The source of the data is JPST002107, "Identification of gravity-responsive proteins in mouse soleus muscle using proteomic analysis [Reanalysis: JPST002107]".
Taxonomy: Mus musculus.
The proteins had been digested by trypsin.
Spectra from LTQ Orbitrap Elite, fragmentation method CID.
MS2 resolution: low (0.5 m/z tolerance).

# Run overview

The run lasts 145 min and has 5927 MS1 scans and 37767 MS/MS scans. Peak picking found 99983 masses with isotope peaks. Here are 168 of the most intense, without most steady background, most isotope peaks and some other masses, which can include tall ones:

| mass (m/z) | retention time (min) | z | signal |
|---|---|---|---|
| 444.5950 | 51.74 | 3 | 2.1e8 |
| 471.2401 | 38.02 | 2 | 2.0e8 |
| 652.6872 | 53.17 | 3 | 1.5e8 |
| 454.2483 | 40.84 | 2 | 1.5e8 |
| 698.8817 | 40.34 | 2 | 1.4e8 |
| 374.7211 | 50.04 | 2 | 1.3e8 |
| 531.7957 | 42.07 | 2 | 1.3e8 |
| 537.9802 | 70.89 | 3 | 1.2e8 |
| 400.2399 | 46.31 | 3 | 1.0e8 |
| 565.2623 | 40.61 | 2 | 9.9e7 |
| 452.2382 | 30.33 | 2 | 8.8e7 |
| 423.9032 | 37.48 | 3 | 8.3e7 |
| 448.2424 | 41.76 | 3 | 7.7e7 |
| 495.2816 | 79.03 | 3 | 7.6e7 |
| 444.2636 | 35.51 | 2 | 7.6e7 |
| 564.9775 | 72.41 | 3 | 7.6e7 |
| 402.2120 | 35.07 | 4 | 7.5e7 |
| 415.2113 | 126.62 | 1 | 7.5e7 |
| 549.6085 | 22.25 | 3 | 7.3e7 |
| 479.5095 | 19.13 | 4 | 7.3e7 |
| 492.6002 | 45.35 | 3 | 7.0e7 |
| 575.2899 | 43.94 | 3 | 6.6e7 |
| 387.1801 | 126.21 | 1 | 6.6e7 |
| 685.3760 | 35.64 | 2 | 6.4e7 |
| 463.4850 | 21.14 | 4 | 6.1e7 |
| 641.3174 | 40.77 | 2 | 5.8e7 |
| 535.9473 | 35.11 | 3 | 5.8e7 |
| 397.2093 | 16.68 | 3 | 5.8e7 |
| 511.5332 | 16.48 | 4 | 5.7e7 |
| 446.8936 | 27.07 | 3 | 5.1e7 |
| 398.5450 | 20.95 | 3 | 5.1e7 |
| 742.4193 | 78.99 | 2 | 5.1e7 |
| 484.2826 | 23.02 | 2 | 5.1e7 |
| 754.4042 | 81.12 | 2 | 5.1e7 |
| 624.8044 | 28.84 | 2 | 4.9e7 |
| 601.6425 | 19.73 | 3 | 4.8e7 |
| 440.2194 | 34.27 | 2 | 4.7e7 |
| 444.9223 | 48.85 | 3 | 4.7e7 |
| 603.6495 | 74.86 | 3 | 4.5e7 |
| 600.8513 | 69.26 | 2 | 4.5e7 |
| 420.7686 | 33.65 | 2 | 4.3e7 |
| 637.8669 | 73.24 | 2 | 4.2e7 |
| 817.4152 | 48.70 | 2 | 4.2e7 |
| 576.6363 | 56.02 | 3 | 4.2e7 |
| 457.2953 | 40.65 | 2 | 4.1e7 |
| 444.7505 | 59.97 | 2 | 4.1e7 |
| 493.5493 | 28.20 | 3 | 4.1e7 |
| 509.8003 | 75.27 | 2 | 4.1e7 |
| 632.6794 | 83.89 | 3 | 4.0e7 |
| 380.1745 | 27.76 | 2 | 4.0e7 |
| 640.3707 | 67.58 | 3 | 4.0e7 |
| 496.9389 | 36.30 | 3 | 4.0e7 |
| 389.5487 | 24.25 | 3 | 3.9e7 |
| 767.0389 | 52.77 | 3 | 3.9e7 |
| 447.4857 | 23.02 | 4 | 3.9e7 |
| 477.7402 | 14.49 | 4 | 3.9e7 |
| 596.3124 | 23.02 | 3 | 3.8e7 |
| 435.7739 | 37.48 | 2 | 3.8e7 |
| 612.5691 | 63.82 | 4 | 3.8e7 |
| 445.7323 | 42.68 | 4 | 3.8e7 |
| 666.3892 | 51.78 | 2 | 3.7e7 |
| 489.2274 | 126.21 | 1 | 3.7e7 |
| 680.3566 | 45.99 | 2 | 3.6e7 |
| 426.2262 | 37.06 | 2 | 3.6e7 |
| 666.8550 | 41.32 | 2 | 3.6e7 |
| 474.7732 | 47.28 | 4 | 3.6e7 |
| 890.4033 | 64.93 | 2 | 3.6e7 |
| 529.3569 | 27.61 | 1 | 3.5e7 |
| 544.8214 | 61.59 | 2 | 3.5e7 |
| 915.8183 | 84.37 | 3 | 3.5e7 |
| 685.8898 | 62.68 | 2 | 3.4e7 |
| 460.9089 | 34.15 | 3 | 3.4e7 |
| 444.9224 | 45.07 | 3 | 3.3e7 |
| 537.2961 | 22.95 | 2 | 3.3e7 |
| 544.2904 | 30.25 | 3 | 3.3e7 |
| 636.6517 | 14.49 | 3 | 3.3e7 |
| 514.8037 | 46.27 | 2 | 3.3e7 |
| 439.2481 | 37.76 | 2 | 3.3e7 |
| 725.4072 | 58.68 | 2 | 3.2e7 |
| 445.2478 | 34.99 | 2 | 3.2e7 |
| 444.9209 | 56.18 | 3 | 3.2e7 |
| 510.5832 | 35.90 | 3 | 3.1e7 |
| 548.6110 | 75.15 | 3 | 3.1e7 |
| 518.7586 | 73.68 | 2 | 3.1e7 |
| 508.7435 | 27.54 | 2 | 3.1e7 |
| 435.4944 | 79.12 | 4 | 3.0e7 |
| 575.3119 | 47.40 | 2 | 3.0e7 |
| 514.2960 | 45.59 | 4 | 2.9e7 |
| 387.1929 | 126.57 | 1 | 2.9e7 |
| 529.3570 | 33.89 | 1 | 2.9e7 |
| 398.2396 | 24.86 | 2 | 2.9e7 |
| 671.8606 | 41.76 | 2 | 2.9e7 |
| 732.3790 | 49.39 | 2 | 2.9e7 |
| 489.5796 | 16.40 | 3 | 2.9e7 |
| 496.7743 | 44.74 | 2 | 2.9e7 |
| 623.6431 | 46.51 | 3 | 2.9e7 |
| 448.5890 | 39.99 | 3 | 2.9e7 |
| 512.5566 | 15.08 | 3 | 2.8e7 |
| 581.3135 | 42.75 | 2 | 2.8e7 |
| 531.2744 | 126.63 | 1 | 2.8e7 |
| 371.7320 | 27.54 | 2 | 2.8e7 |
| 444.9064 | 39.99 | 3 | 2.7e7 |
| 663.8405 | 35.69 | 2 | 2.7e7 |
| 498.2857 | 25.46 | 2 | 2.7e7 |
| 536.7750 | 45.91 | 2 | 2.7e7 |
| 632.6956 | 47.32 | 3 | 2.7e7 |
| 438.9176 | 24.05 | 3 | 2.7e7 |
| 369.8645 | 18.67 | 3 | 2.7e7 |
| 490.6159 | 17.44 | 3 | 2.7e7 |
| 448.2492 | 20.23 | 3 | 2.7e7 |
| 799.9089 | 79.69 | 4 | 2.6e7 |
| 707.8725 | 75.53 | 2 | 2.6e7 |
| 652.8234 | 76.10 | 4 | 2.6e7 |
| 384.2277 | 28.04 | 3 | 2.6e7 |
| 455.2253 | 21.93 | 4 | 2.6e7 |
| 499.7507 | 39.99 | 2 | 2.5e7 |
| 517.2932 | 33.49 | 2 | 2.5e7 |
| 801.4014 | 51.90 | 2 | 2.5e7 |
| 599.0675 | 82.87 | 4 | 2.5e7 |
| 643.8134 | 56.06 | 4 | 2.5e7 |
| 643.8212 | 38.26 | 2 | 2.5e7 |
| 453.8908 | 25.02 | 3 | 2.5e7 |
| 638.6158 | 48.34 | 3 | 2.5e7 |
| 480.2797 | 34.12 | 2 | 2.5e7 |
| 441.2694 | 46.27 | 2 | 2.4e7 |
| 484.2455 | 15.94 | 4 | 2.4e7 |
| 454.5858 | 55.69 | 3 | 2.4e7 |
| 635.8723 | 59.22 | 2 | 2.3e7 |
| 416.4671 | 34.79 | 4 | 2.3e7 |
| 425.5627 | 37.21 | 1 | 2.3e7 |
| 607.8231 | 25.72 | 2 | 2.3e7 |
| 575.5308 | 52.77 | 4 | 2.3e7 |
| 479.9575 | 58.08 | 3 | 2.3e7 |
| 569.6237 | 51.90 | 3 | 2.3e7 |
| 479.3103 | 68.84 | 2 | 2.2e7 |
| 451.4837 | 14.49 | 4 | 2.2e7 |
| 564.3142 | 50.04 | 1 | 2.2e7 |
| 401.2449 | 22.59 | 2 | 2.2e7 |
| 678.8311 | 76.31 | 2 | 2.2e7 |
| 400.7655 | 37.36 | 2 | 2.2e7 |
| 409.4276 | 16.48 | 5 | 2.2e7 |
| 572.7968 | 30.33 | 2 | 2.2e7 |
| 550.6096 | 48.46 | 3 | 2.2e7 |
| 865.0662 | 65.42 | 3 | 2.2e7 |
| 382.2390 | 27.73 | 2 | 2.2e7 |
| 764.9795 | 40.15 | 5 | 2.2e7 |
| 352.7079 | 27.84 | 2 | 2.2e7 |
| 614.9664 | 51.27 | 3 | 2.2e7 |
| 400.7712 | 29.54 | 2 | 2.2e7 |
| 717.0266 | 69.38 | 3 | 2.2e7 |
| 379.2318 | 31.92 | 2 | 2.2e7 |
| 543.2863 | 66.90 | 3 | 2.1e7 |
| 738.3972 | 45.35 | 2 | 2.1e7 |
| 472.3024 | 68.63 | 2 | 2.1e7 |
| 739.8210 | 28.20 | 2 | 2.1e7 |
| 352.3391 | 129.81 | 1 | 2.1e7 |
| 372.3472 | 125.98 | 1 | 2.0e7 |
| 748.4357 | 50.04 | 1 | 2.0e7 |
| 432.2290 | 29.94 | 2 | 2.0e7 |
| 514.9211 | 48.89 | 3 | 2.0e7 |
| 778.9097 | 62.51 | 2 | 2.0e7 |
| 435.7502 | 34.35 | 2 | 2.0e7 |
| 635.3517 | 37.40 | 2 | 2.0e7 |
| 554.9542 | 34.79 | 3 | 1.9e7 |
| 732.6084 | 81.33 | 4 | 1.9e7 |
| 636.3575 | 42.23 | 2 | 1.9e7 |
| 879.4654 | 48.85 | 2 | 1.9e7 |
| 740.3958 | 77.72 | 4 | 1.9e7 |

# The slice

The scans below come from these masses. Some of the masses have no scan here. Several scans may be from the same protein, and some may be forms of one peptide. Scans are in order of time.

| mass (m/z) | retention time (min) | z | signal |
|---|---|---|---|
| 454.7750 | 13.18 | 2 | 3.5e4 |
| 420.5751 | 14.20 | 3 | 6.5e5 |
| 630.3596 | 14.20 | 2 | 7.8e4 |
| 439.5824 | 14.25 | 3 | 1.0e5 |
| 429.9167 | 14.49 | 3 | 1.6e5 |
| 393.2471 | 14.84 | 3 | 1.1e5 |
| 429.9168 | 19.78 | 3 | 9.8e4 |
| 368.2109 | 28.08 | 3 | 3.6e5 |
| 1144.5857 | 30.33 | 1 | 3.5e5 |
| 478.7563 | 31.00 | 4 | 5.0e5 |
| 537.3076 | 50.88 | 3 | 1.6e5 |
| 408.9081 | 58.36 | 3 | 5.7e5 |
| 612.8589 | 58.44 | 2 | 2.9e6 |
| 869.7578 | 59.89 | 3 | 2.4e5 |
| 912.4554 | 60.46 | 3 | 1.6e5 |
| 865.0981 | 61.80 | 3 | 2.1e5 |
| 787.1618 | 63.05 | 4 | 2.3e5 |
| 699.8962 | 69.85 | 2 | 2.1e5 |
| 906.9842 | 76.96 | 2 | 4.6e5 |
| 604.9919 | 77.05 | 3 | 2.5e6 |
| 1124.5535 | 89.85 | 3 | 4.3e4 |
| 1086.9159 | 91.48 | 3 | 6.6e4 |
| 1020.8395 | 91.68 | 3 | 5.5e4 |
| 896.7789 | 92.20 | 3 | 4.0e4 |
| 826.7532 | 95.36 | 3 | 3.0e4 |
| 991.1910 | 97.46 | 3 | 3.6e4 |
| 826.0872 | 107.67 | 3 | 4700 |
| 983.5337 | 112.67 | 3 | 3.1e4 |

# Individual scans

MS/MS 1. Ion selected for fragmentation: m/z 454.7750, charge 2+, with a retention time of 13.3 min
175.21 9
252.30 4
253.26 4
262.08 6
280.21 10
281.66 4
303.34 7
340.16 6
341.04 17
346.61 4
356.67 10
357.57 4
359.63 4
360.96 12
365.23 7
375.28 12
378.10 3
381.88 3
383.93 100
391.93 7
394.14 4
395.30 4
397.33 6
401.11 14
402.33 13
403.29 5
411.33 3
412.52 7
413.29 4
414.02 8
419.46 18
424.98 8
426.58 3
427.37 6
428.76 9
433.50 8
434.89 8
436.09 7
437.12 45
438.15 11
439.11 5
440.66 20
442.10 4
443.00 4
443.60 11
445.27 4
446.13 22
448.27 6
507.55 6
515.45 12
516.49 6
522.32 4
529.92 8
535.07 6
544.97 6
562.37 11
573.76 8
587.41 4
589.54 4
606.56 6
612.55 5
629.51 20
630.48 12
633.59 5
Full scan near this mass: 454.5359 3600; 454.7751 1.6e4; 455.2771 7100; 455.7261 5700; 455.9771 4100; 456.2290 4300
Likeliest peptide: AAHNLVKR
Estimated confidence: 99%
From: ATP-dependent 6-phosphofructokinase, muscle type (Pfkm, P47857)
Annotated peaks:
m/z 175.21: y1
m/z 252.30: a3
m/z 280.21: b3
m/z 303.34: y2
m/z 383.93: y6++
m/z 402.33: y3
m/z 403.29: y3 isotope
m/z 419.46: y7++
m/z 446.13: precursor-H2O++
m/z 515.45: y4
m/z 629.51: y5

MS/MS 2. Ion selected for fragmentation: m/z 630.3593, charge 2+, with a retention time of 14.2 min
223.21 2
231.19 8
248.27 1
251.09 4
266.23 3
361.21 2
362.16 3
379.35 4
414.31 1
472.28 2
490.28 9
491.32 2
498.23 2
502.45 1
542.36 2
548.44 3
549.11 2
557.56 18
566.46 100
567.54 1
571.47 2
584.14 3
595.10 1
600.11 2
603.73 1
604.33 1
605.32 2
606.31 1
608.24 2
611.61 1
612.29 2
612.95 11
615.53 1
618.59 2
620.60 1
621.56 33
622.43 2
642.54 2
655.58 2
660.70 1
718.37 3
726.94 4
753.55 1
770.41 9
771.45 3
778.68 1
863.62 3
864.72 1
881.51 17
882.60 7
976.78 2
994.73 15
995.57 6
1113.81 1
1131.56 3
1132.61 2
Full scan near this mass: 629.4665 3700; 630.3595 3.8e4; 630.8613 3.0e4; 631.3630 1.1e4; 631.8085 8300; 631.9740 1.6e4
Likeliest peptide: KHIYIDKNTK
Estimated confidence: 99%
From: Succinate--CoA ligase [ADP/GDP-forming] subunit alpha, mitochondrial (Suclg1, Q9WUM5)
Annotated peaks:
m/z 231.19: y2-NH3
m/z 266.23: b2
m/z 379.35: b3
m/z 490.28: y4
m/z 491.32: y4 isotope
m/z 557.56: b9++ or y9-H2O++
m/z 566.46: y9++
m/z 605.32: y5
m/z 606.31: y5 isotope
m/z 621.56: precursor-H2O++
m/z 655.58: b5
m/z 718.37: y6
m/z 770.41: b6
m/z 771.45: b6 isotope
m/z 863.62: y7-H2O
m/z 864.72: y7-H2O isotope
m/z 881.51: y7
m/z 882.60: y7 isotope
m/z 994.73: y8
m/z 1131.56: y9
m/z 1132.61: y9 isotope

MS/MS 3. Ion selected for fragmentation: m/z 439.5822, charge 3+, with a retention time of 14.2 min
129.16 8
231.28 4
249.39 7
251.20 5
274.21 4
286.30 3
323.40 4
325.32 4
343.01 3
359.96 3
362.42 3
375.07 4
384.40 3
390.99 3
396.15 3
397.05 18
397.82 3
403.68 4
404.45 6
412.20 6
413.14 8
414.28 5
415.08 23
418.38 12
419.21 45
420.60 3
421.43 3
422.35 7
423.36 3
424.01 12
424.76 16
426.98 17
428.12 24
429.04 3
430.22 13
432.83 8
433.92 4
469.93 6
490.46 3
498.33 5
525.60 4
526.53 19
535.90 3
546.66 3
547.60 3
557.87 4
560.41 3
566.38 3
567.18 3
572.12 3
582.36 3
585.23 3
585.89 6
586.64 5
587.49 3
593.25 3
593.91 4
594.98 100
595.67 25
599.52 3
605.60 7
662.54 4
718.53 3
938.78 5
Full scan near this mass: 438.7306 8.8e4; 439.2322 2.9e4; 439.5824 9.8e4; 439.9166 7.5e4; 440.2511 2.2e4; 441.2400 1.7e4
Likeliest peptide: KH[+57.0215]IYIDKNTK
Estimated confidence: 45%
Runners-up: K[+57.0215]HIYIDKNTK (5%); [+57.0215]-KHIYIDKNTK (5%)
Too few site-determining ions to place the modification firmly.
From: Succinate--CoA ligase [ADP/GDP-forming] subunit alpha, mitochondrial (Suclg1, Q9WUM5), if the peptide is right
Annotated peaks for the first candidate:
m/z 129.16: y1-H2O
m/z 397.05: y9+++
m/z 418.38: b3-H2O
m/z 419.21: b3-NH3
m/z 526.53: b8-H2O++
m/z 594.98: y9++
m/z 718.53: y6

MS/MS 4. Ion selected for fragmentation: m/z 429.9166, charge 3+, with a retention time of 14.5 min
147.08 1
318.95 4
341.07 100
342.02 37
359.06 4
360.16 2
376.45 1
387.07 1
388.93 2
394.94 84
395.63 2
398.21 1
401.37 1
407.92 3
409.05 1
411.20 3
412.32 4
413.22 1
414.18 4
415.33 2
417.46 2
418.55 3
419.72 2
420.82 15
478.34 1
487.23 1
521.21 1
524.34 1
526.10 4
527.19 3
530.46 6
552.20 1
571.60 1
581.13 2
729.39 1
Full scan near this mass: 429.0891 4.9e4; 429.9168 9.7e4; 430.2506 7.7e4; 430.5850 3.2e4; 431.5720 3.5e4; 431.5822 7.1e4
Likeliest peptide: [+57.0215]-IGIMPGHIHKK
Estimated confidence: 45%
From: Succinate--CoA ligase [ADP/GDP-forming] subunit alpha, mitochondrial (Suclg1, Q9WUM5), if the peptide is right
Annotated peaks:
m/z 341.07: b3
m/z 412.32: y3
m/z 413.22: y3 isotope

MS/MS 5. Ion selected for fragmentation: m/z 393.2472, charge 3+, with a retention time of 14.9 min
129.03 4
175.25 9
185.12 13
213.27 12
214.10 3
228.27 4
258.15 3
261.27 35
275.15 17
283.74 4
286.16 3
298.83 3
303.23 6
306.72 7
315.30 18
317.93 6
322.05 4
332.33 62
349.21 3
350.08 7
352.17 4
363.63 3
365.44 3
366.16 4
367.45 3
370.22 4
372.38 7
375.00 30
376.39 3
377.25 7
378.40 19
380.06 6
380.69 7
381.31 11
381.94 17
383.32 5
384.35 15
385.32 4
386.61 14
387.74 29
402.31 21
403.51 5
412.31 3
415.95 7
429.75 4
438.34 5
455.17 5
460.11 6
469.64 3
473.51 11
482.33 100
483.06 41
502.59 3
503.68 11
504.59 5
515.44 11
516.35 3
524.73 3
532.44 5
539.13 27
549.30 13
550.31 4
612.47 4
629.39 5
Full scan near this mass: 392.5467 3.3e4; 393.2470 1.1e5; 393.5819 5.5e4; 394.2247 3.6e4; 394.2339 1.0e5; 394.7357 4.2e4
Compared with scan 1, the neutral mass is about 269.18 Da heavier. Recurring here: that scan's y1, y2, y3, y4 and y5. Shifted by that mass: scan 1's b3 to 549.30 (b5 here).
Likeliest peptide: LRAAHNLVKR
Estimated confidence: 99%
From: ATP-dependent 6-phosphofructokinase, muscle type (Pfkm, P47857)
Annotated peaks:
m/z 175.25: y1
m/z 275.15: b5++
m/z 303.23: y2
m/z 315.30: y5++
m/z 332.33: b6++
m/z 402.31: y3
m/z 403.51: y3 isotope
m/z 412.31: b4
m/z 515.44: y4
m/z 516.35: y4 isotope
m/z 549.30: b5
m/z 550.31: b5 isotope
m/z 629.39: y5

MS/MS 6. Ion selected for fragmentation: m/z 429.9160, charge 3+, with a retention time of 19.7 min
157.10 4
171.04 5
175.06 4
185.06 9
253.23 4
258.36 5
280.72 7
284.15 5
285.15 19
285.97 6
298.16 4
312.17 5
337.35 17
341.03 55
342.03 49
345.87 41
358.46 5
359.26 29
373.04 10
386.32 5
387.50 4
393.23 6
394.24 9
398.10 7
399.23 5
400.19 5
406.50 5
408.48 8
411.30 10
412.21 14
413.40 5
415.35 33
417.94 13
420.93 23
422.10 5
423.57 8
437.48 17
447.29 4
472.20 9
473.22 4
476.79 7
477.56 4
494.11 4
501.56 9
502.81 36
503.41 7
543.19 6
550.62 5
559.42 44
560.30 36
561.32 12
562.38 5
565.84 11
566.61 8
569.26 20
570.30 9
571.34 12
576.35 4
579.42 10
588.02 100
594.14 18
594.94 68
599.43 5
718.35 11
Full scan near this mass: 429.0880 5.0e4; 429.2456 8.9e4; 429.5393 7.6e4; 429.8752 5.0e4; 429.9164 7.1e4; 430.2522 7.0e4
Likeliest peptide: IGIMPGH[+57.0215]IHKK
Estimated confidence: 65%
From: Succinate--CoA ligase [ADP/GDP-forming] subunit alpha, mitochondrial (Suclg1, Q9WUM5), if the peptide is right
Annotated peaks:
m/z 171.04: b2
m/z 284.15: b3
m/z 285.15: b6++
m/z 394.24: y3-H2O
m/z 412.21: y3
m/z 413.40: y3 isotope
m/z 415.35: b4
m/z 437.48: y7++
m/z 502.81: y8++
m/z 559.42: y9++
m/z 569.26: b6
m/z 570.30: b6 isotope
m/z 571.34: b10++
m/z 588.02: y10++

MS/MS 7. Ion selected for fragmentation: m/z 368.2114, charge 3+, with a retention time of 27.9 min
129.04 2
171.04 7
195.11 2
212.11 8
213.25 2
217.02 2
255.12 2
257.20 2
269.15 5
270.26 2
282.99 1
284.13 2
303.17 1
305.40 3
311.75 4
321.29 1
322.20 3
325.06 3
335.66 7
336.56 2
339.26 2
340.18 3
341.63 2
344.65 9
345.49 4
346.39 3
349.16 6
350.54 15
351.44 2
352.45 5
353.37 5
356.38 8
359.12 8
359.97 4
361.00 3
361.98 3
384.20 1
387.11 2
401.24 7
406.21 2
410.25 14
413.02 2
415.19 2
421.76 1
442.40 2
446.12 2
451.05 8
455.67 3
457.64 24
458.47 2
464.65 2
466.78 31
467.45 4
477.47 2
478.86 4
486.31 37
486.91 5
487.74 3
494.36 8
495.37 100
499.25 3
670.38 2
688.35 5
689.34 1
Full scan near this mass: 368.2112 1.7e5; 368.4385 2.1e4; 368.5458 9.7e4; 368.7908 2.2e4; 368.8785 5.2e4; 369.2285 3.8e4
Likeliest peptide: IGIMPGHIHK
Estimated confidence: 99%
From: Succinate--CoA ligase [ADP/GDP-forming] subunit alpha, mitochondrial (Suclg1, Q9WUM5)
Annotated peaks:
m/z 171.04: b2
m/z 344.65: y6++ or b7-H2O++
m/z 410.25: y7++ or b8++
m/z 466.78: y8++
m/z 478.86: b9++
m/z 495.37: y9++

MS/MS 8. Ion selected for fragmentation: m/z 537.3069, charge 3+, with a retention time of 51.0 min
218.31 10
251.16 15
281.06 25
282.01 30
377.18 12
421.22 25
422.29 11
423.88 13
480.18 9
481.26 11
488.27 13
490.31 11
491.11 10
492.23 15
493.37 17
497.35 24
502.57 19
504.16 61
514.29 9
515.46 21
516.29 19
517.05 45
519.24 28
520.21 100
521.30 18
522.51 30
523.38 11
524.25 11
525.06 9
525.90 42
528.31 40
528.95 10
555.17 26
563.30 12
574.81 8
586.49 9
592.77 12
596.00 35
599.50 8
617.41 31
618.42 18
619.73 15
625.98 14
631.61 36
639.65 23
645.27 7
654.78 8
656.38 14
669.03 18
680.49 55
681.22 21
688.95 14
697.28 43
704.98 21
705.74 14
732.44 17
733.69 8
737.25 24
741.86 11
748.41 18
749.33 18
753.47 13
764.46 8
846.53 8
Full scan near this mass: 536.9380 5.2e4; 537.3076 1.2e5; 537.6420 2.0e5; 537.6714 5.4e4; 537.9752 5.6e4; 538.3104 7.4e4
Likeliest peptide: HLGLPVFNTVK[+57.0215]EAK
Estimated confidence: 50%
Runners-up: HLGLPVFNTVKE[+57.0215]AK (25%)
Too few site-determining ions to place the modification firmly.
From: Succinate--CoA ligase [ADP/GDP-forming] subunit alpha, mitochondrial (Suclg1, Q9WUM5), if the peptide is right
Annotated peaks for the first candidate:
m/z 218.31: y2
m/z 251.16: b2
m/z 421.22: b4
m/z 423.88: y7++
m/z 490.31: b9++ or a5
m/z 497.35: y8++
m/z 514.29: y4-H2O
m/z 599.50: b6-H2O
m/z 617.41: b6
m/z 631.61: y5
m/z 680.49: y12++
m/z 697.28: b12++
m/z 732.44: y6 or b13++
m/z 737.25: y13++
m/z 764.46: b7
m/z 846.53: y7

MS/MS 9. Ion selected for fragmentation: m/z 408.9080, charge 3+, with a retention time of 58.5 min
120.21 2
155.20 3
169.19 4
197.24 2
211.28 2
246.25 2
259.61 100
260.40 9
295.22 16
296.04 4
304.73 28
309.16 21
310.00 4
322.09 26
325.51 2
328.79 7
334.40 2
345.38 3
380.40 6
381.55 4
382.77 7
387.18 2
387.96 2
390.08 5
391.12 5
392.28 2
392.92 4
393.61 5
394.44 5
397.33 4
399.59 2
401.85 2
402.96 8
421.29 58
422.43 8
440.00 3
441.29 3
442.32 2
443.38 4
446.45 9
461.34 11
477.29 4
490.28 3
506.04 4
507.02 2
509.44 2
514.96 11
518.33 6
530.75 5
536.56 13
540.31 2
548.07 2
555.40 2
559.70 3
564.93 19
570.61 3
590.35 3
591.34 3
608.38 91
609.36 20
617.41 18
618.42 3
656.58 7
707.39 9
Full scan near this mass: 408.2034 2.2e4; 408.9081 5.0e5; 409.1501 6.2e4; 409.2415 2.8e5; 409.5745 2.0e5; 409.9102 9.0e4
Likeliest peptide: HLGLPVFNTVK
Estimated confidence: 99%
From: Succinate--CoA ligase [ADP/GDP-forming] subunit alpha, mitochondrial (Suclg1, Q9WUM5)
Annotated peaks:
m/z 246.25: y2
m/z 259.61: b5++
m/z 304.73: y5++
m/z 309.16: b6++
m/z 382.77: b7++
m/z 421.29: b4
m/z 422.43: b4 isotope
m/z 461.34: y4
m/z 518.33: b5
m/z 608.38: y5
m/z 609.36: y5 isotope
m/z 617.41: b6
m/z 618.42: b6 isotope
m/z 707.39: y6

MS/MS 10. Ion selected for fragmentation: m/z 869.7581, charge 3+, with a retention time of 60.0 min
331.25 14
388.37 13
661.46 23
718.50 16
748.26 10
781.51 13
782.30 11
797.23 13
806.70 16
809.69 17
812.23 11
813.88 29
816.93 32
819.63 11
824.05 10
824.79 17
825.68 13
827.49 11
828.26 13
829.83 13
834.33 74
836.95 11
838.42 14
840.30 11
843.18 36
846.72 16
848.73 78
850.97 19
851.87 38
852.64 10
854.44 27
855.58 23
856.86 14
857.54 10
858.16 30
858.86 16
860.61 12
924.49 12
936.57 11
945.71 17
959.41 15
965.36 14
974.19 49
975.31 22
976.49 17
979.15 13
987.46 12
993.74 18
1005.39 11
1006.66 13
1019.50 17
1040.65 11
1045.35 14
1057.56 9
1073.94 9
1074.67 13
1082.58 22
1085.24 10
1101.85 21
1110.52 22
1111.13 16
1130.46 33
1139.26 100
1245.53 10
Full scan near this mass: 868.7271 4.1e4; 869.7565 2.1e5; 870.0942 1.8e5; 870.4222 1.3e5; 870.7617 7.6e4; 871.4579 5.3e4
Likeliest peptide: no peptide assigned

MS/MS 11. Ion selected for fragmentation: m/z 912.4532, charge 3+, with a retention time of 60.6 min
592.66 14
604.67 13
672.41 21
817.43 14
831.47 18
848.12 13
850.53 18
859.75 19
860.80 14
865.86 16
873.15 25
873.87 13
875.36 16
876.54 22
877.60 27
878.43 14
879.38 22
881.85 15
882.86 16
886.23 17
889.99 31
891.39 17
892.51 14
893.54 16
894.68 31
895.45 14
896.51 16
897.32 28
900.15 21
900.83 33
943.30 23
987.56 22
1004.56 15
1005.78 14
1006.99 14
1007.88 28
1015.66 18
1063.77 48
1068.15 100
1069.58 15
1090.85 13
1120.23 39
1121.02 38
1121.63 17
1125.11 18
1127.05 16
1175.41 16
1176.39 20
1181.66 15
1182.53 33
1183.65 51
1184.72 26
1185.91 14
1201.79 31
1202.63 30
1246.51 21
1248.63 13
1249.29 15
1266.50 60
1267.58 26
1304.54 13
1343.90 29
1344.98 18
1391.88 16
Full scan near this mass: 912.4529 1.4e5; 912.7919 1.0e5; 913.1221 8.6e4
Likeliest peptide: VREVFGSGTAC[+57.0215]QVC[+57.0215]PVHQILYEGK as its M+1 isotope
Estimated confidence: 70%
From: Branched-chain-amino-acid aminotransferase, mitochondrial (Bcat2, O35855), if the peptide is right
Annotated peaks:
m/z 850.53: y7
m/z 943.30: b17++ or y16-H2O++
m/z 987.56: y8
m/z 1004.56: b10
m/z 1006.99: b18++
m/z 1063.77: b19++
m/z 1069.58: y9-NH3
m/z 1120.23: b20++
m/z 1183.65: y10
m/z 1184.72: y10 isotope
m/z 1201.79: b21++
m/z 1266.50: b22++
m/z 1391.88: b13

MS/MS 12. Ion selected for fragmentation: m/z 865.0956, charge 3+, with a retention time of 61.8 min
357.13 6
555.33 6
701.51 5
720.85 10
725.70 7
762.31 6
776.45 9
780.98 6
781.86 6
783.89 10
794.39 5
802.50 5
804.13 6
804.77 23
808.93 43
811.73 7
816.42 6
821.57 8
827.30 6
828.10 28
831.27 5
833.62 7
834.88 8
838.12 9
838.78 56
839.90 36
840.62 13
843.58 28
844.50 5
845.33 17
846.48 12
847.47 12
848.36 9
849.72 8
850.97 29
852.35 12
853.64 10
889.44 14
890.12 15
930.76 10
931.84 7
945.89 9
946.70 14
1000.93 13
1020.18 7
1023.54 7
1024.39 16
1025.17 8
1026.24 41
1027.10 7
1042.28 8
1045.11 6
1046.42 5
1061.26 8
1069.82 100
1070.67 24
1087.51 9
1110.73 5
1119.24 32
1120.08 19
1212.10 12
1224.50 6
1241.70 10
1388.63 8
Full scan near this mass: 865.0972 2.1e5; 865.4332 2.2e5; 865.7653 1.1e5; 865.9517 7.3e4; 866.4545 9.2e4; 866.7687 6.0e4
Likeliest peptide: LGGEVSC[+57.0215]LVAGTKC[+57.0215]DK[+57.0215]VVQDLC[+57.0215]K
Estimated confidence: 45%
Runners-up: LGGEVSC[+57.0215]LVAGTK[+57.0215]C[+57.0215]DKVVQDLC[+57.0215]K (15%); LGGEVSC[+57.0215]LVAGTKC[+57.0215]DKVVQD[+57.0215]LC[+57.0215]K (5%); LGGEVSC[+57.0215]LVAGTKC[+57.0215]D[+57.0215]KVVQDLC[+57.0215]K (5%)
Too few site-determining ions to place the modification firmly.
From: Electron transfer flavoprotein subunit alpha, mitochondrial (Etfa, Q99LC5), if the peptide is right
Annotated peaks for the first candidate:
m/z 357.13: b4
m/z 762.31: y6
m/z 804.77: y13++
m/z 816.42: b8
m/z 843.58: y7-H2O
m/z 889.44: y15++
m/z 945.89: y16++
m/z 1026.24: y17++
m/z 1046.42: y8
m/z 1069.82: y18++
m/z 1087.51: b20++
m/z 1119.24: y19++
m/z 1212.10: y21++

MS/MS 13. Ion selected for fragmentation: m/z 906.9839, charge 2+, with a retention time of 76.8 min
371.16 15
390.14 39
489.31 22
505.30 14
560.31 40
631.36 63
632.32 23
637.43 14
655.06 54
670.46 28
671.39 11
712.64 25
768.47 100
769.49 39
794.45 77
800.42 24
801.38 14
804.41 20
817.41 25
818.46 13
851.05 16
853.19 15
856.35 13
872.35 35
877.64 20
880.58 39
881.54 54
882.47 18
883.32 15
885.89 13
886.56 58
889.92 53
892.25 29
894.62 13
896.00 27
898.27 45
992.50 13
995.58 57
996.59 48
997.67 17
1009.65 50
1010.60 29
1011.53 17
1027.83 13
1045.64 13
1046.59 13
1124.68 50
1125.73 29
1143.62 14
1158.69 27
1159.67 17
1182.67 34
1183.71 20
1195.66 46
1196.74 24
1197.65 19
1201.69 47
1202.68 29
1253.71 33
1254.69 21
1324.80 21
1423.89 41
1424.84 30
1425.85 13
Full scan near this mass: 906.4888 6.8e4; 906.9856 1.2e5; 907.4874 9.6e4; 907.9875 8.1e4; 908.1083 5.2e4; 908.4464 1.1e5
Likeliest peptide: LLYDLADQLHAAVGASR
Estimated confidence: 99%
From: Electron transfer flavoprotein subunit alpha, mitochondrial (Etfa, Q99LC5)
Annotated peaks:
m/z 390.14: y4 or b3
m/z 489.31: y5
m/z 505.30: b4
m/z 560.31: y6
m/z 631.36: y7
m/z 632.32: y7 isotope
m/z 655.06: y13++
m/z 712.64: y14++ or b13++
m/z 768.47: y8
m/z 769.49: y8 isotope
m/z 804.41: b7
m/z 881.54: y9
m/z 882.47: y9 isotope
m/z 898.27: precursor-H2O++
m/z 1009.65: y10
m/z 1010.60: y10 isotope
m/z 1045.64: b9
m/z 1124.68: y11
m/z 1125.73: y11 isotope
m/z 1182.67: b10
m/z 1183.71: b10 isotope
m/z 1195.66: y12
m/z 1196.74: y12 isotope
m/z 1253.71: b11
m/z 1254.69: b11 isotope
m/z 1324.80: b12
m/z 1423.89: y14 or b13

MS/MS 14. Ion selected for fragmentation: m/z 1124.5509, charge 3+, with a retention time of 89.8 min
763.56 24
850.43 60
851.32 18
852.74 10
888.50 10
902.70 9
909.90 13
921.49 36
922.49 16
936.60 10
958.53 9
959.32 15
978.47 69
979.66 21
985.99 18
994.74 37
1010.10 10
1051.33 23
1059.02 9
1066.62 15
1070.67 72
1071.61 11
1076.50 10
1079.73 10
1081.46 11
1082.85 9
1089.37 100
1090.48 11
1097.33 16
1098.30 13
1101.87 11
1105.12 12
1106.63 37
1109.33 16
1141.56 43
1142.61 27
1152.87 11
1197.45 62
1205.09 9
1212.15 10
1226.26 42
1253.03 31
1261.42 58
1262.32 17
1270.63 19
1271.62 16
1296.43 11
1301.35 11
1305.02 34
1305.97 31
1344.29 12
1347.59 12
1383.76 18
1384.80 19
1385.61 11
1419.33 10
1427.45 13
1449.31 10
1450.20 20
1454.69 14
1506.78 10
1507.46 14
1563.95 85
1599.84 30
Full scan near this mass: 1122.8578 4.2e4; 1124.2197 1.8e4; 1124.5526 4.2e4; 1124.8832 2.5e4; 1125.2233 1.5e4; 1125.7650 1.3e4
Likeliest peptide: VLGAHILGPGAGEM[+15.9949]VN[+0.9840]EAALALEYGASC[+57.0215]EDIAR
Estimated confidence: 45%
Runners-up: VLGAHILGP[+15.9949]GAGEMVN[+0.9840]EAALALEYGASC[+57.0215]EDIAR (15%); VLGAHILGPGAGEM[+15.9949]VNEAALALEYGASC[+57.0215]EDIAR as its M+1 isotope (15%)
From: Dihydrolipoyl dehydrogenase, mitochondrial (Dld, O08749), if the peptide is right
Annotated peaks for the first candidate:
m/z 763.56: y6
m/z 850.43: y7
m/z 851.32: y7 isotope
m/z 921.49: y8
m/z 922.49: y8 isotope
m/z 978.47: y9
m/z 979.66: y9 isotope
m/z 1141.56: y10
m/z 1142.61: y10 isotope
m/z 1197.45: b24++
m/z 1226.26: b25++
m/z 1270.63: y11
m/z 1271.62: y11 isotope
m/z 1305.02: b27++
m/z 1383.76: y12
m/z 1384.80: y12 isotope
m/z 1454.69: y13
m/z 1507.46: b30++ or y29-H2O++
m/z 1563.95: b31++

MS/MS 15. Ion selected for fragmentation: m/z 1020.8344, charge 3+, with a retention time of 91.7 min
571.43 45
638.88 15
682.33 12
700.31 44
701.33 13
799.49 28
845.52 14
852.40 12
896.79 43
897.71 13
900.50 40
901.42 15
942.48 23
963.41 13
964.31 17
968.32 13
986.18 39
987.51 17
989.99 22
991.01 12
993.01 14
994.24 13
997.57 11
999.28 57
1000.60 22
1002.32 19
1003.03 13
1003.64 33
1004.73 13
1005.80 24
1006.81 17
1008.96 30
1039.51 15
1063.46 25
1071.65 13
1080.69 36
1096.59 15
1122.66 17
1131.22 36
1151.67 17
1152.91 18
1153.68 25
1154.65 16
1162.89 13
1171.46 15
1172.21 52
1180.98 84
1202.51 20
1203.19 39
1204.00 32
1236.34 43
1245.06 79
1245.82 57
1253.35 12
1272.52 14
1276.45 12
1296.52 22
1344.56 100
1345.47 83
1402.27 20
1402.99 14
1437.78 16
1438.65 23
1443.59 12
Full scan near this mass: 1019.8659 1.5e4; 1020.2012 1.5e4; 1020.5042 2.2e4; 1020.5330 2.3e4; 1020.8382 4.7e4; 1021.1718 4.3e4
Likeliest peptide: TASGVTQLADIYEKYQDLYTVEPNNAR as its M+1 isotope
Estimated confidence: 60%
Runners-up: TASGVTQLADIYEKYQ[+0.9840]DLYTVEPNNAR (20%)
From: Voltage-dependent calcium channel subunit alpha-2/delta-1 (Cacna2d1, O08532), if the peptide is right
Annotated peaks for the first candidate:
m/z 571.43: y5
m/z 682.33: y6-H2O
m/z 700.31: y6
m/z 701.33: y6 isotope
m/z 799.49: y7
m/z 900.50: y8
m/z 901.42: y8 isotope
m/z 942.48: b17++
m/z 963.41: y25+++
m/z 999.28: b18++
m/z 1002.32: y16++
m/z 1039.51: b11-H2O
m/z 1063.46: y9
m/z 1071.65: b19-H2O++
m/z 1080.69: b19++
m/z 1131.22: b20++
m/z 1151.67: y19++
m/z 1180.98: b21++
m/z 1236.34: b22-H2O++
m/z 1245.06: b22++
m/z 1272.52: y21++

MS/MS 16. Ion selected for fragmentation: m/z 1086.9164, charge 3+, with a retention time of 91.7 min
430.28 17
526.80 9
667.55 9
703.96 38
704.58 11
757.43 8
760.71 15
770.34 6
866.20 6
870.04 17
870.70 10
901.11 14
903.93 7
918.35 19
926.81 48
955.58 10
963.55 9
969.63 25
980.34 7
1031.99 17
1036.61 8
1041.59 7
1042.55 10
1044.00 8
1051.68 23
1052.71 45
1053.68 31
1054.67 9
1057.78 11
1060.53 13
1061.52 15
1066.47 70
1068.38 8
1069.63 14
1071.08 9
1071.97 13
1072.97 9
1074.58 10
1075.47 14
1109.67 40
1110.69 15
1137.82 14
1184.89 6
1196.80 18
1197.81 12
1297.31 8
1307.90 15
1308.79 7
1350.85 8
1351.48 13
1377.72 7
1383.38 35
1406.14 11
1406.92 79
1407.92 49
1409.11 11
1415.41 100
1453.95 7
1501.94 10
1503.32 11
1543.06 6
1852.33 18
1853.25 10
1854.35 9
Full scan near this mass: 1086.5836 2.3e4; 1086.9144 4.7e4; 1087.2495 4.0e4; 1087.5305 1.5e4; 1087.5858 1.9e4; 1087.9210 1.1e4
Likeliest peptide: VRGPDAAPFLLGLSTNELPLSGPPTGAAQPSAR as its M+1 isotope
Estimated confidence: 65%
Runners-up: VRGPDAAPFLLGLSTN[+0.9840]ELPLSGPPTGAAQPSAR (20%)
From: Iron-sulfur cluster assembly factor IBA57, mitochondrial (Iba57, Q8CAK1)
Annotated peaks for the first candidate:
m/z 430.28: y4
m/z 667.55: b7
m/z 703.96: y15++
m/z 757.43: y8
m/z 760.71: y16++
m/z 870.04: b17++
m/z 926.81: b18++
m/z 955.58: y10
m/z 1031.99: b20++
m/z 1052.71: y11
m/z 1053.68: y11 isotope
m/z 1061.52: y22++
m/z 1066.47: b21-H2O++
m/z 1075.47: b21++
m/z 1109.67: y12
m/z 1110.69: y12 isotope
m/z 1137.82: b11
m/z 1196.80: y13
m/z 1197.81: y13 isotope
m/z 1307.90: b13
m/z 1308.79: b13 isotope
m/z 1350.85: b28++
m/z 1406.92: y15
m/z 1407.92: y15 isotope
m/z 1501.94: y31++ or y16-H2O

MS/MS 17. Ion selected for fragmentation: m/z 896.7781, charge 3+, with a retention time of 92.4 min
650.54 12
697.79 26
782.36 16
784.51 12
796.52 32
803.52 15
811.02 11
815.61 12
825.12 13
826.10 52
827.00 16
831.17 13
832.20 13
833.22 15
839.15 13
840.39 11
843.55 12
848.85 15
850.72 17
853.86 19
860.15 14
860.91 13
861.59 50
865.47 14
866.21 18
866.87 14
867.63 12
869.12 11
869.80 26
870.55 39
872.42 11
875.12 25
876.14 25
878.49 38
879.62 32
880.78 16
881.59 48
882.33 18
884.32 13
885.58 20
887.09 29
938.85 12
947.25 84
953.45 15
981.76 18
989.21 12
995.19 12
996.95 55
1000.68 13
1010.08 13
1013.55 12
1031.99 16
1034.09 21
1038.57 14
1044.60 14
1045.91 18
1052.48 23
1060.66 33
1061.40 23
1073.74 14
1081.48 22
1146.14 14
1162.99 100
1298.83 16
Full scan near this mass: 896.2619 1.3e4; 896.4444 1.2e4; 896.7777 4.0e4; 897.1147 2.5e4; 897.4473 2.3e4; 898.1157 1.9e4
Likeliest peptide: no reliable match

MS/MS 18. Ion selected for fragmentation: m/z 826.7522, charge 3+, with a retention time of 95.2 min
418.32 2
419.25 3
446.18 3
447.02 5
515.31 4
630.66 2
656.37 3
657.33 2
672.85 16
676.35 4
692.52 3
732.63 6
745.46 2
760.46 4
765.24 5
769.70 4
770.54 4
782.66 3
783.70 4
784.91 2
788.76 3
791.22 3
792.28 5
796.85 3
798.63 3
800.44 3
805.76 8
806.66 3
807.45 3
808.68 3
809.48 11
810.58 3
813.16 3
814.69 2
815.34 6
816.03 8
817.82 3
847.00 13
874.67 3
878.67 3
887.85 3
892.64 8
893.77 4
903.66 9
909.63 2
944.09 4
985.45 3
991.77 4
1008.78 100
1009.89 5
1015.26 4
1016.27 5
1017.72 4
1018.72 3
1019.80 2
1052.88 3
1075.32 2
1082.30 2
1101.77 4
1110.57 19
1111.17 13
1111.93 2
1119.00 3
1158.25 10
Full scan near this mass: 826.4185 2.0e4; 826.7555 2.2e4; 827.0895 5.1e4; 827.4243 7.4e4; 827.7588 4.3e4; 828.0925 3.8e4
Likeliest peptide: [-17.0265]-QM[+15.9949]GFPLIYVEAEQVEDDRVLK
Estimated confidence: 90%
From: Puromycin-sensitive aminopeptidase (Npepps, Q11011)
Annotated peaks:
m/z 515.31: y4
m/z 672.85: y17+++
m/z 745.46: y6
m/z 847.00: y14++
m/z 903.66: y15++
m/z 1008.78: y17++

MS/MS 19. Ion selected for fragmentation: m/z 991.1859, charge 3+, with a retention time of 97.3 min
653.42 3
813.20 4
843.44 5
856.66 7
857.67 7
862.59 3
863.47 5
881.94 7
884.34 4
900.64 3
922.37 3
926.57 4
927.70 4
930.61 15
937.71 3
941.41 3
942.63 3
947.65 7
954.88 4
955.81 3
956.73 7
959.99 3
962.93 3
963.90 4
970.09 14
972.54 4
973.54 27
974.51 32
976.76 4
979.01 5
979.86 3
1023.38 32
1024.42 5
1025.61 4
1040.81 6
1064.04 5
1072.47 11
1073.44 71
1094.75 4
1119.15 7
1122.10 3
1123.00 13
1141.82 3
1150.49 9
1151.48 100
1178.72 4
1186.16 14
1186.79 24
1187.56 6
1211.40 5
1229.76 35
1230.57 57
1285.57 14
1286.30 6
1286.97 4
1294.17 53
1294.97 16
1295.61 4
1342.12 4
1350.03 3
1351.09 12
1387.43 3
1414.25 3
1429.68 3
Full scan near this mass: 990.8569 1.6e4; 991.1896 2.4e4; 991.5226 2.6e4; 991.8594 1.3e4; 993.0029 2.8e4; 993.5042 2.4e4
Likeliest peptide: ISALQSAGVVVSM[+15.9949]SPAQ[+0.9840]LGTTIYKEFEK
Estimated confidence: 40%
Runners-up: ISALQSAGVVVSM[+15.9949]SPAQLGTTIYKEFEK as its M+1 isotope (40%); ISALQ[+0.9840]SAGVVVSM[+15.9949]SPAQLGTTIYKEFEK (5%)
From: Succinate--CoA ligase [ADP/GDP-forming] subunit alpha, mitochondrial (Suclg1, Q9WUM5)
Annotated peaks for the first candidate:
m/z 843.44: y6
m/z 926.57: b10
m/z 930.61: y16++
m/z 1023.38: y18++
m/z 1073.44: y19++
m/z 1123.00: y20++
m/z 1151.48: y21++
m/z 1186.79: y22++
m/z 1230.57: y23++
m/z 1285.57: y24-H2O++ or y24-NH3++
m/z 1294.17: y24++
m/z 1351.09: y25++

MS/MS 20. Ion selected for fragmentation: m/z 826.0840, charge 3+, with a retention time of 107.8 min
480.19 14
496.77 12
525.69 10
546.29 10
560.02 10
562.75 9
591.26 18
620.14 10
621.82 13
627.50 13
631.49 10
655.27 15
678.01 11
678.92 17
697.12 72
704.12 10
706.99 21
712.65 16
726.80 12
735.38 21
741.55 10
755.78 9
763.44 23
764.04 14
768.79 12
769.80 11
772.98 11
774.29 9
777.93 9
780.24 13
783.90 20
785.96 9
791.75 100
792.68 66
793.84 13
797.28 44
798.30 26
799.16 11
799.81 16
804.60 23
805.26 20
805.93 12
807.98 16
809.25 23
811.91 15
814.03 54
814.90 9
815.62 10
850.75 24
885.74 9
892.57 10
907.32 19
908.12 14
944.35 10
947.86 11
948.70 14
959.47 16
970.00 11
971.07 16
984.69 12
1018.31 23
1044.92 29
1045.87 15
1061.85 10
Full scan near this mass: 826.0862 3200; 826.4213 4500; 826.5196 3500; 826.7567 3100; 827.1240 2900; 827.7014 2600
Likeliest peptide: SGEN[+0.9840]FKLLYDLADQLHAAVGASR
Estimated confidence: 75%
Runners-up: SGENFKLLYDLADQ[+0.9840]LHAAVGASR (5%)
Too few site-determining ions to place the modification firmly.
From: Electron transfer flavoprotein subunit alpha, mitochondrial (Etfa, Q99LC5), if the peptide is right
Annotated peaks for the first candidate:
m/z 562.75: y11++
m/z 631.49: y7
m/z 697.12: y19+++
m/z 712.65: y14++
m/z 797.28: y22+++
m/z 850.75: y16++
m/z 907.32: y17++
m/z 971.07: y18++

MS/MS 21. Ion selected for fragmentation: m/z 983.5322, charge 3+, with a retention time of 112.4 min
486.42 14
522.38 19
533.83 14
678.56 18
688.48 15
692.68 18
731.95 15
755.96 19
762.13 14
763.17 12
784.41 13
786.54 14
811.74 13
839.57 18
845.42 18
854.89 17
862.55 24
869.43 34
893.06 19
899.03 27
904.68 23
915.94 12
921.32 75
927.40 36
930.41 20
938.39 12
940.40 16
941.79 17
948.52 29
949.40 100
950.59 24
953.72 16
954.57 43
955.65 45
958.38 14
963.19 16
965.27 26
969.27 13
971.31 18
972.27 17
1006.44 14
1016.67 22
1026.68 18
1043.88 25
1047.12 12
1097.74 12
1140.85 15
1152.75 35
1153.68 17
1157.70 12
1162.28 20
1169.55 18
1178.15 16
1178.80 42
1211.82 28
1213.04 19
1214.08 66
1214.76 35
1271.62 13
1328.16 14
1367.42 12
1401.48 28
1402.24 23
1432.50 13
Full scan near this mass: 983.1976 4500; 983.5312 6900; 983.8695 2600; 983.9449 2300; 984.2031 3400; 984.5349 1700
Likeliest peptide: TIVAINKDPEAPIFQ[+0.9840]VADYGIVADLFK
Estimated confidence: 40%
Runners-up: TIVAIN[+0.9840]KDPEAPIFQVADYGIVADLFK (30%); TIVAINKDPEAPIFQVADYGIVADLFK as its M+1 isotope (5%)
From: Electron transfer flavoprotein subunit alpha, mitochondrial (Etfa, Q99LC5), if the peptide is right
Annotated peaks for the first candidate:
m/z 522.38: y4
m/z 862.55: y8
m/z 869.43: b16++
m/z 899.03: y16++
m/z 953.72: b18-H2O++
m/z 1140.85: y10
m/z 1152.75: b11
m/z 1153.68: b11 isotope
m/z 1178.80: b22++
m/z 1211.82: y11
m/z 1214.08: b23++
m/z 1271.62: b24++
m/z 1328.16: b25++

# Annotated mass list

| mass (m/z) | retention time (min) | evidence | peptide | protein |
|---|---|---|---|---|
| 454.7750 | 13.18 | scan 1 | AAHNLVKR | Pfkm |
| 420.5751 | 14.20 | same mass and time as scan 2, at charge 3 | KHIYIDKNTK | Suclg1 |
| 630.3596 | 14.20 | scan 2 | KHIYIDKNTK | Suclg1 |
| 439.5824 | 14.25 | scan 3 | KH[+57.0215]IYIDKNTK (only a guess) | Suclg1, if the peptide is right |
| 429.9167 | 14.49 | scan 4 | [+57.0215]-IGIMPGHIHKK (only a guess) | Suclg1, if the peptide is right |
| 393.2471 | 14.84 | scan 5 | LRAAHNLVKR | Pfkm |
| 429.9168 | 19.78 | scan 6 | IGIMPGH[+57.0215]IHKK (uncertain) | Suclg1, if the peptide is right |
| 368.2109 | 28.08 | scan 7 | IGIMPGHIHK | Suclg1 |
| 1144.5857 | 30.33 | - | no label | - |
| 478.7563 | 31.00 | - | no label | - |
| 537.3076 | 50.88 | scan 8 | HLGLPVFNTVK[+57.0215]EAK (only a guess) | Suclg1, if the peptide is right |
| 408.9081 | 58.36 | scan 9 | HLGLPVFNTVK | Suclg1 |
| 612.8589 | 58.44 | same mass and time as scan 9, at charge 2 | HLGLPVFNTVK | Suclg1 |
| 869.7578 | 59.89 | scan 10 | no label | - |
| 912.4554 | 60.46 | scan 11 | VREVFGSGTAC[+57.0215]QVC[+57.0215]PVHQILYEGK as its M+1 isotope (uncertain) | Bcat2, if the peptide is right |
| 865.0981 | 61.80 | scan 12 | LGGEVSC[+57.0215]LVAGTKC[+57.0215]DK[+57.0215]VVQDLC[+57.0215]K (only a guess) | Etfa, if the peptide is right |
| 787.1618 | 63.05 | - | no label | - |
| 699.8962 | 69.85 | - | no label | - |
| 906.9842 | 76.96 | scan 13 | LLYDLADQLHAAVGASR | Etfa |
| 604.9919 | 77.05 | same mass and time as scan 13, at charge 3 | LLYDLADQLHAAVGASR | Etfa |
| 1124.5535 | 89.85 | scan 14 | VLGAHILGPGAGEM[+15.9949]VN[+0.9840]EAALALEYGASC[+57.0215]EDIAR (only a guess) | Dld, if the peptide is right |
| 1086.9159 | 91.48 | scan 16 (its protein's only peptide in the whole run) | VRGPDAAPFLLGLSTNELPLSGPPTGAAQPSAR as its M+1 isotope (modification uncertain) | Iba57 (rests on one peptide) |
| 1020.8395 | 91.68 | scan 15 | TASGVTQLADIYEKYQDLYTVEPNNAR as its M+1 isotope (uncertain) | Cacna2d1, if the peptide is right |
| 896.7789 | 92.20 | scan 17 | no label | - |
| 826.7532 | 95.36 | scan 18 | [-17.0265]-QM[+15.9949]GFPLIYVEAEQVEDDRVLK | Npepps |
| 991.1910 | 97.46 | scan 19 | ISALQSAGVVVSM[+15.9949]SPAQ[+0.9840]LGTTIYKEFEK (modification uncertain) | Suclg1 |
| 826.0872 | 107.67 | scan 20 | SGEN[+0.9840]FKLLYDLADQLHAAVGASR (uncertain) | Etfa, if the peptide is right |
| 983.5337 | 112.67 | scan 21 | TIVAINKDPEAPIFQ[+0.9840]VADYGIVADLFK (only a guess) | Etfa, if the peptide is right |

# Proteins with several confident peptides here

- Scans 1 and 5: 2 peptides of ATP-dependent 6-phosphofructokinase, muscle type (Pfkm, P47857). These scans cover residues 99-108 of its 780 residues.
- Scans 2, 7, 9 and 19: 4 peptides of Succinate--CoA ligase [ADP/GDP-forming] subunit alpha, mitochondrial (Suclg1, Q9WUM5). These scans cover residues 48-57, 95-105, 183-192 and 315-342 of its 346 residues. Scans 3, 4, 6 and 8 may belong here too.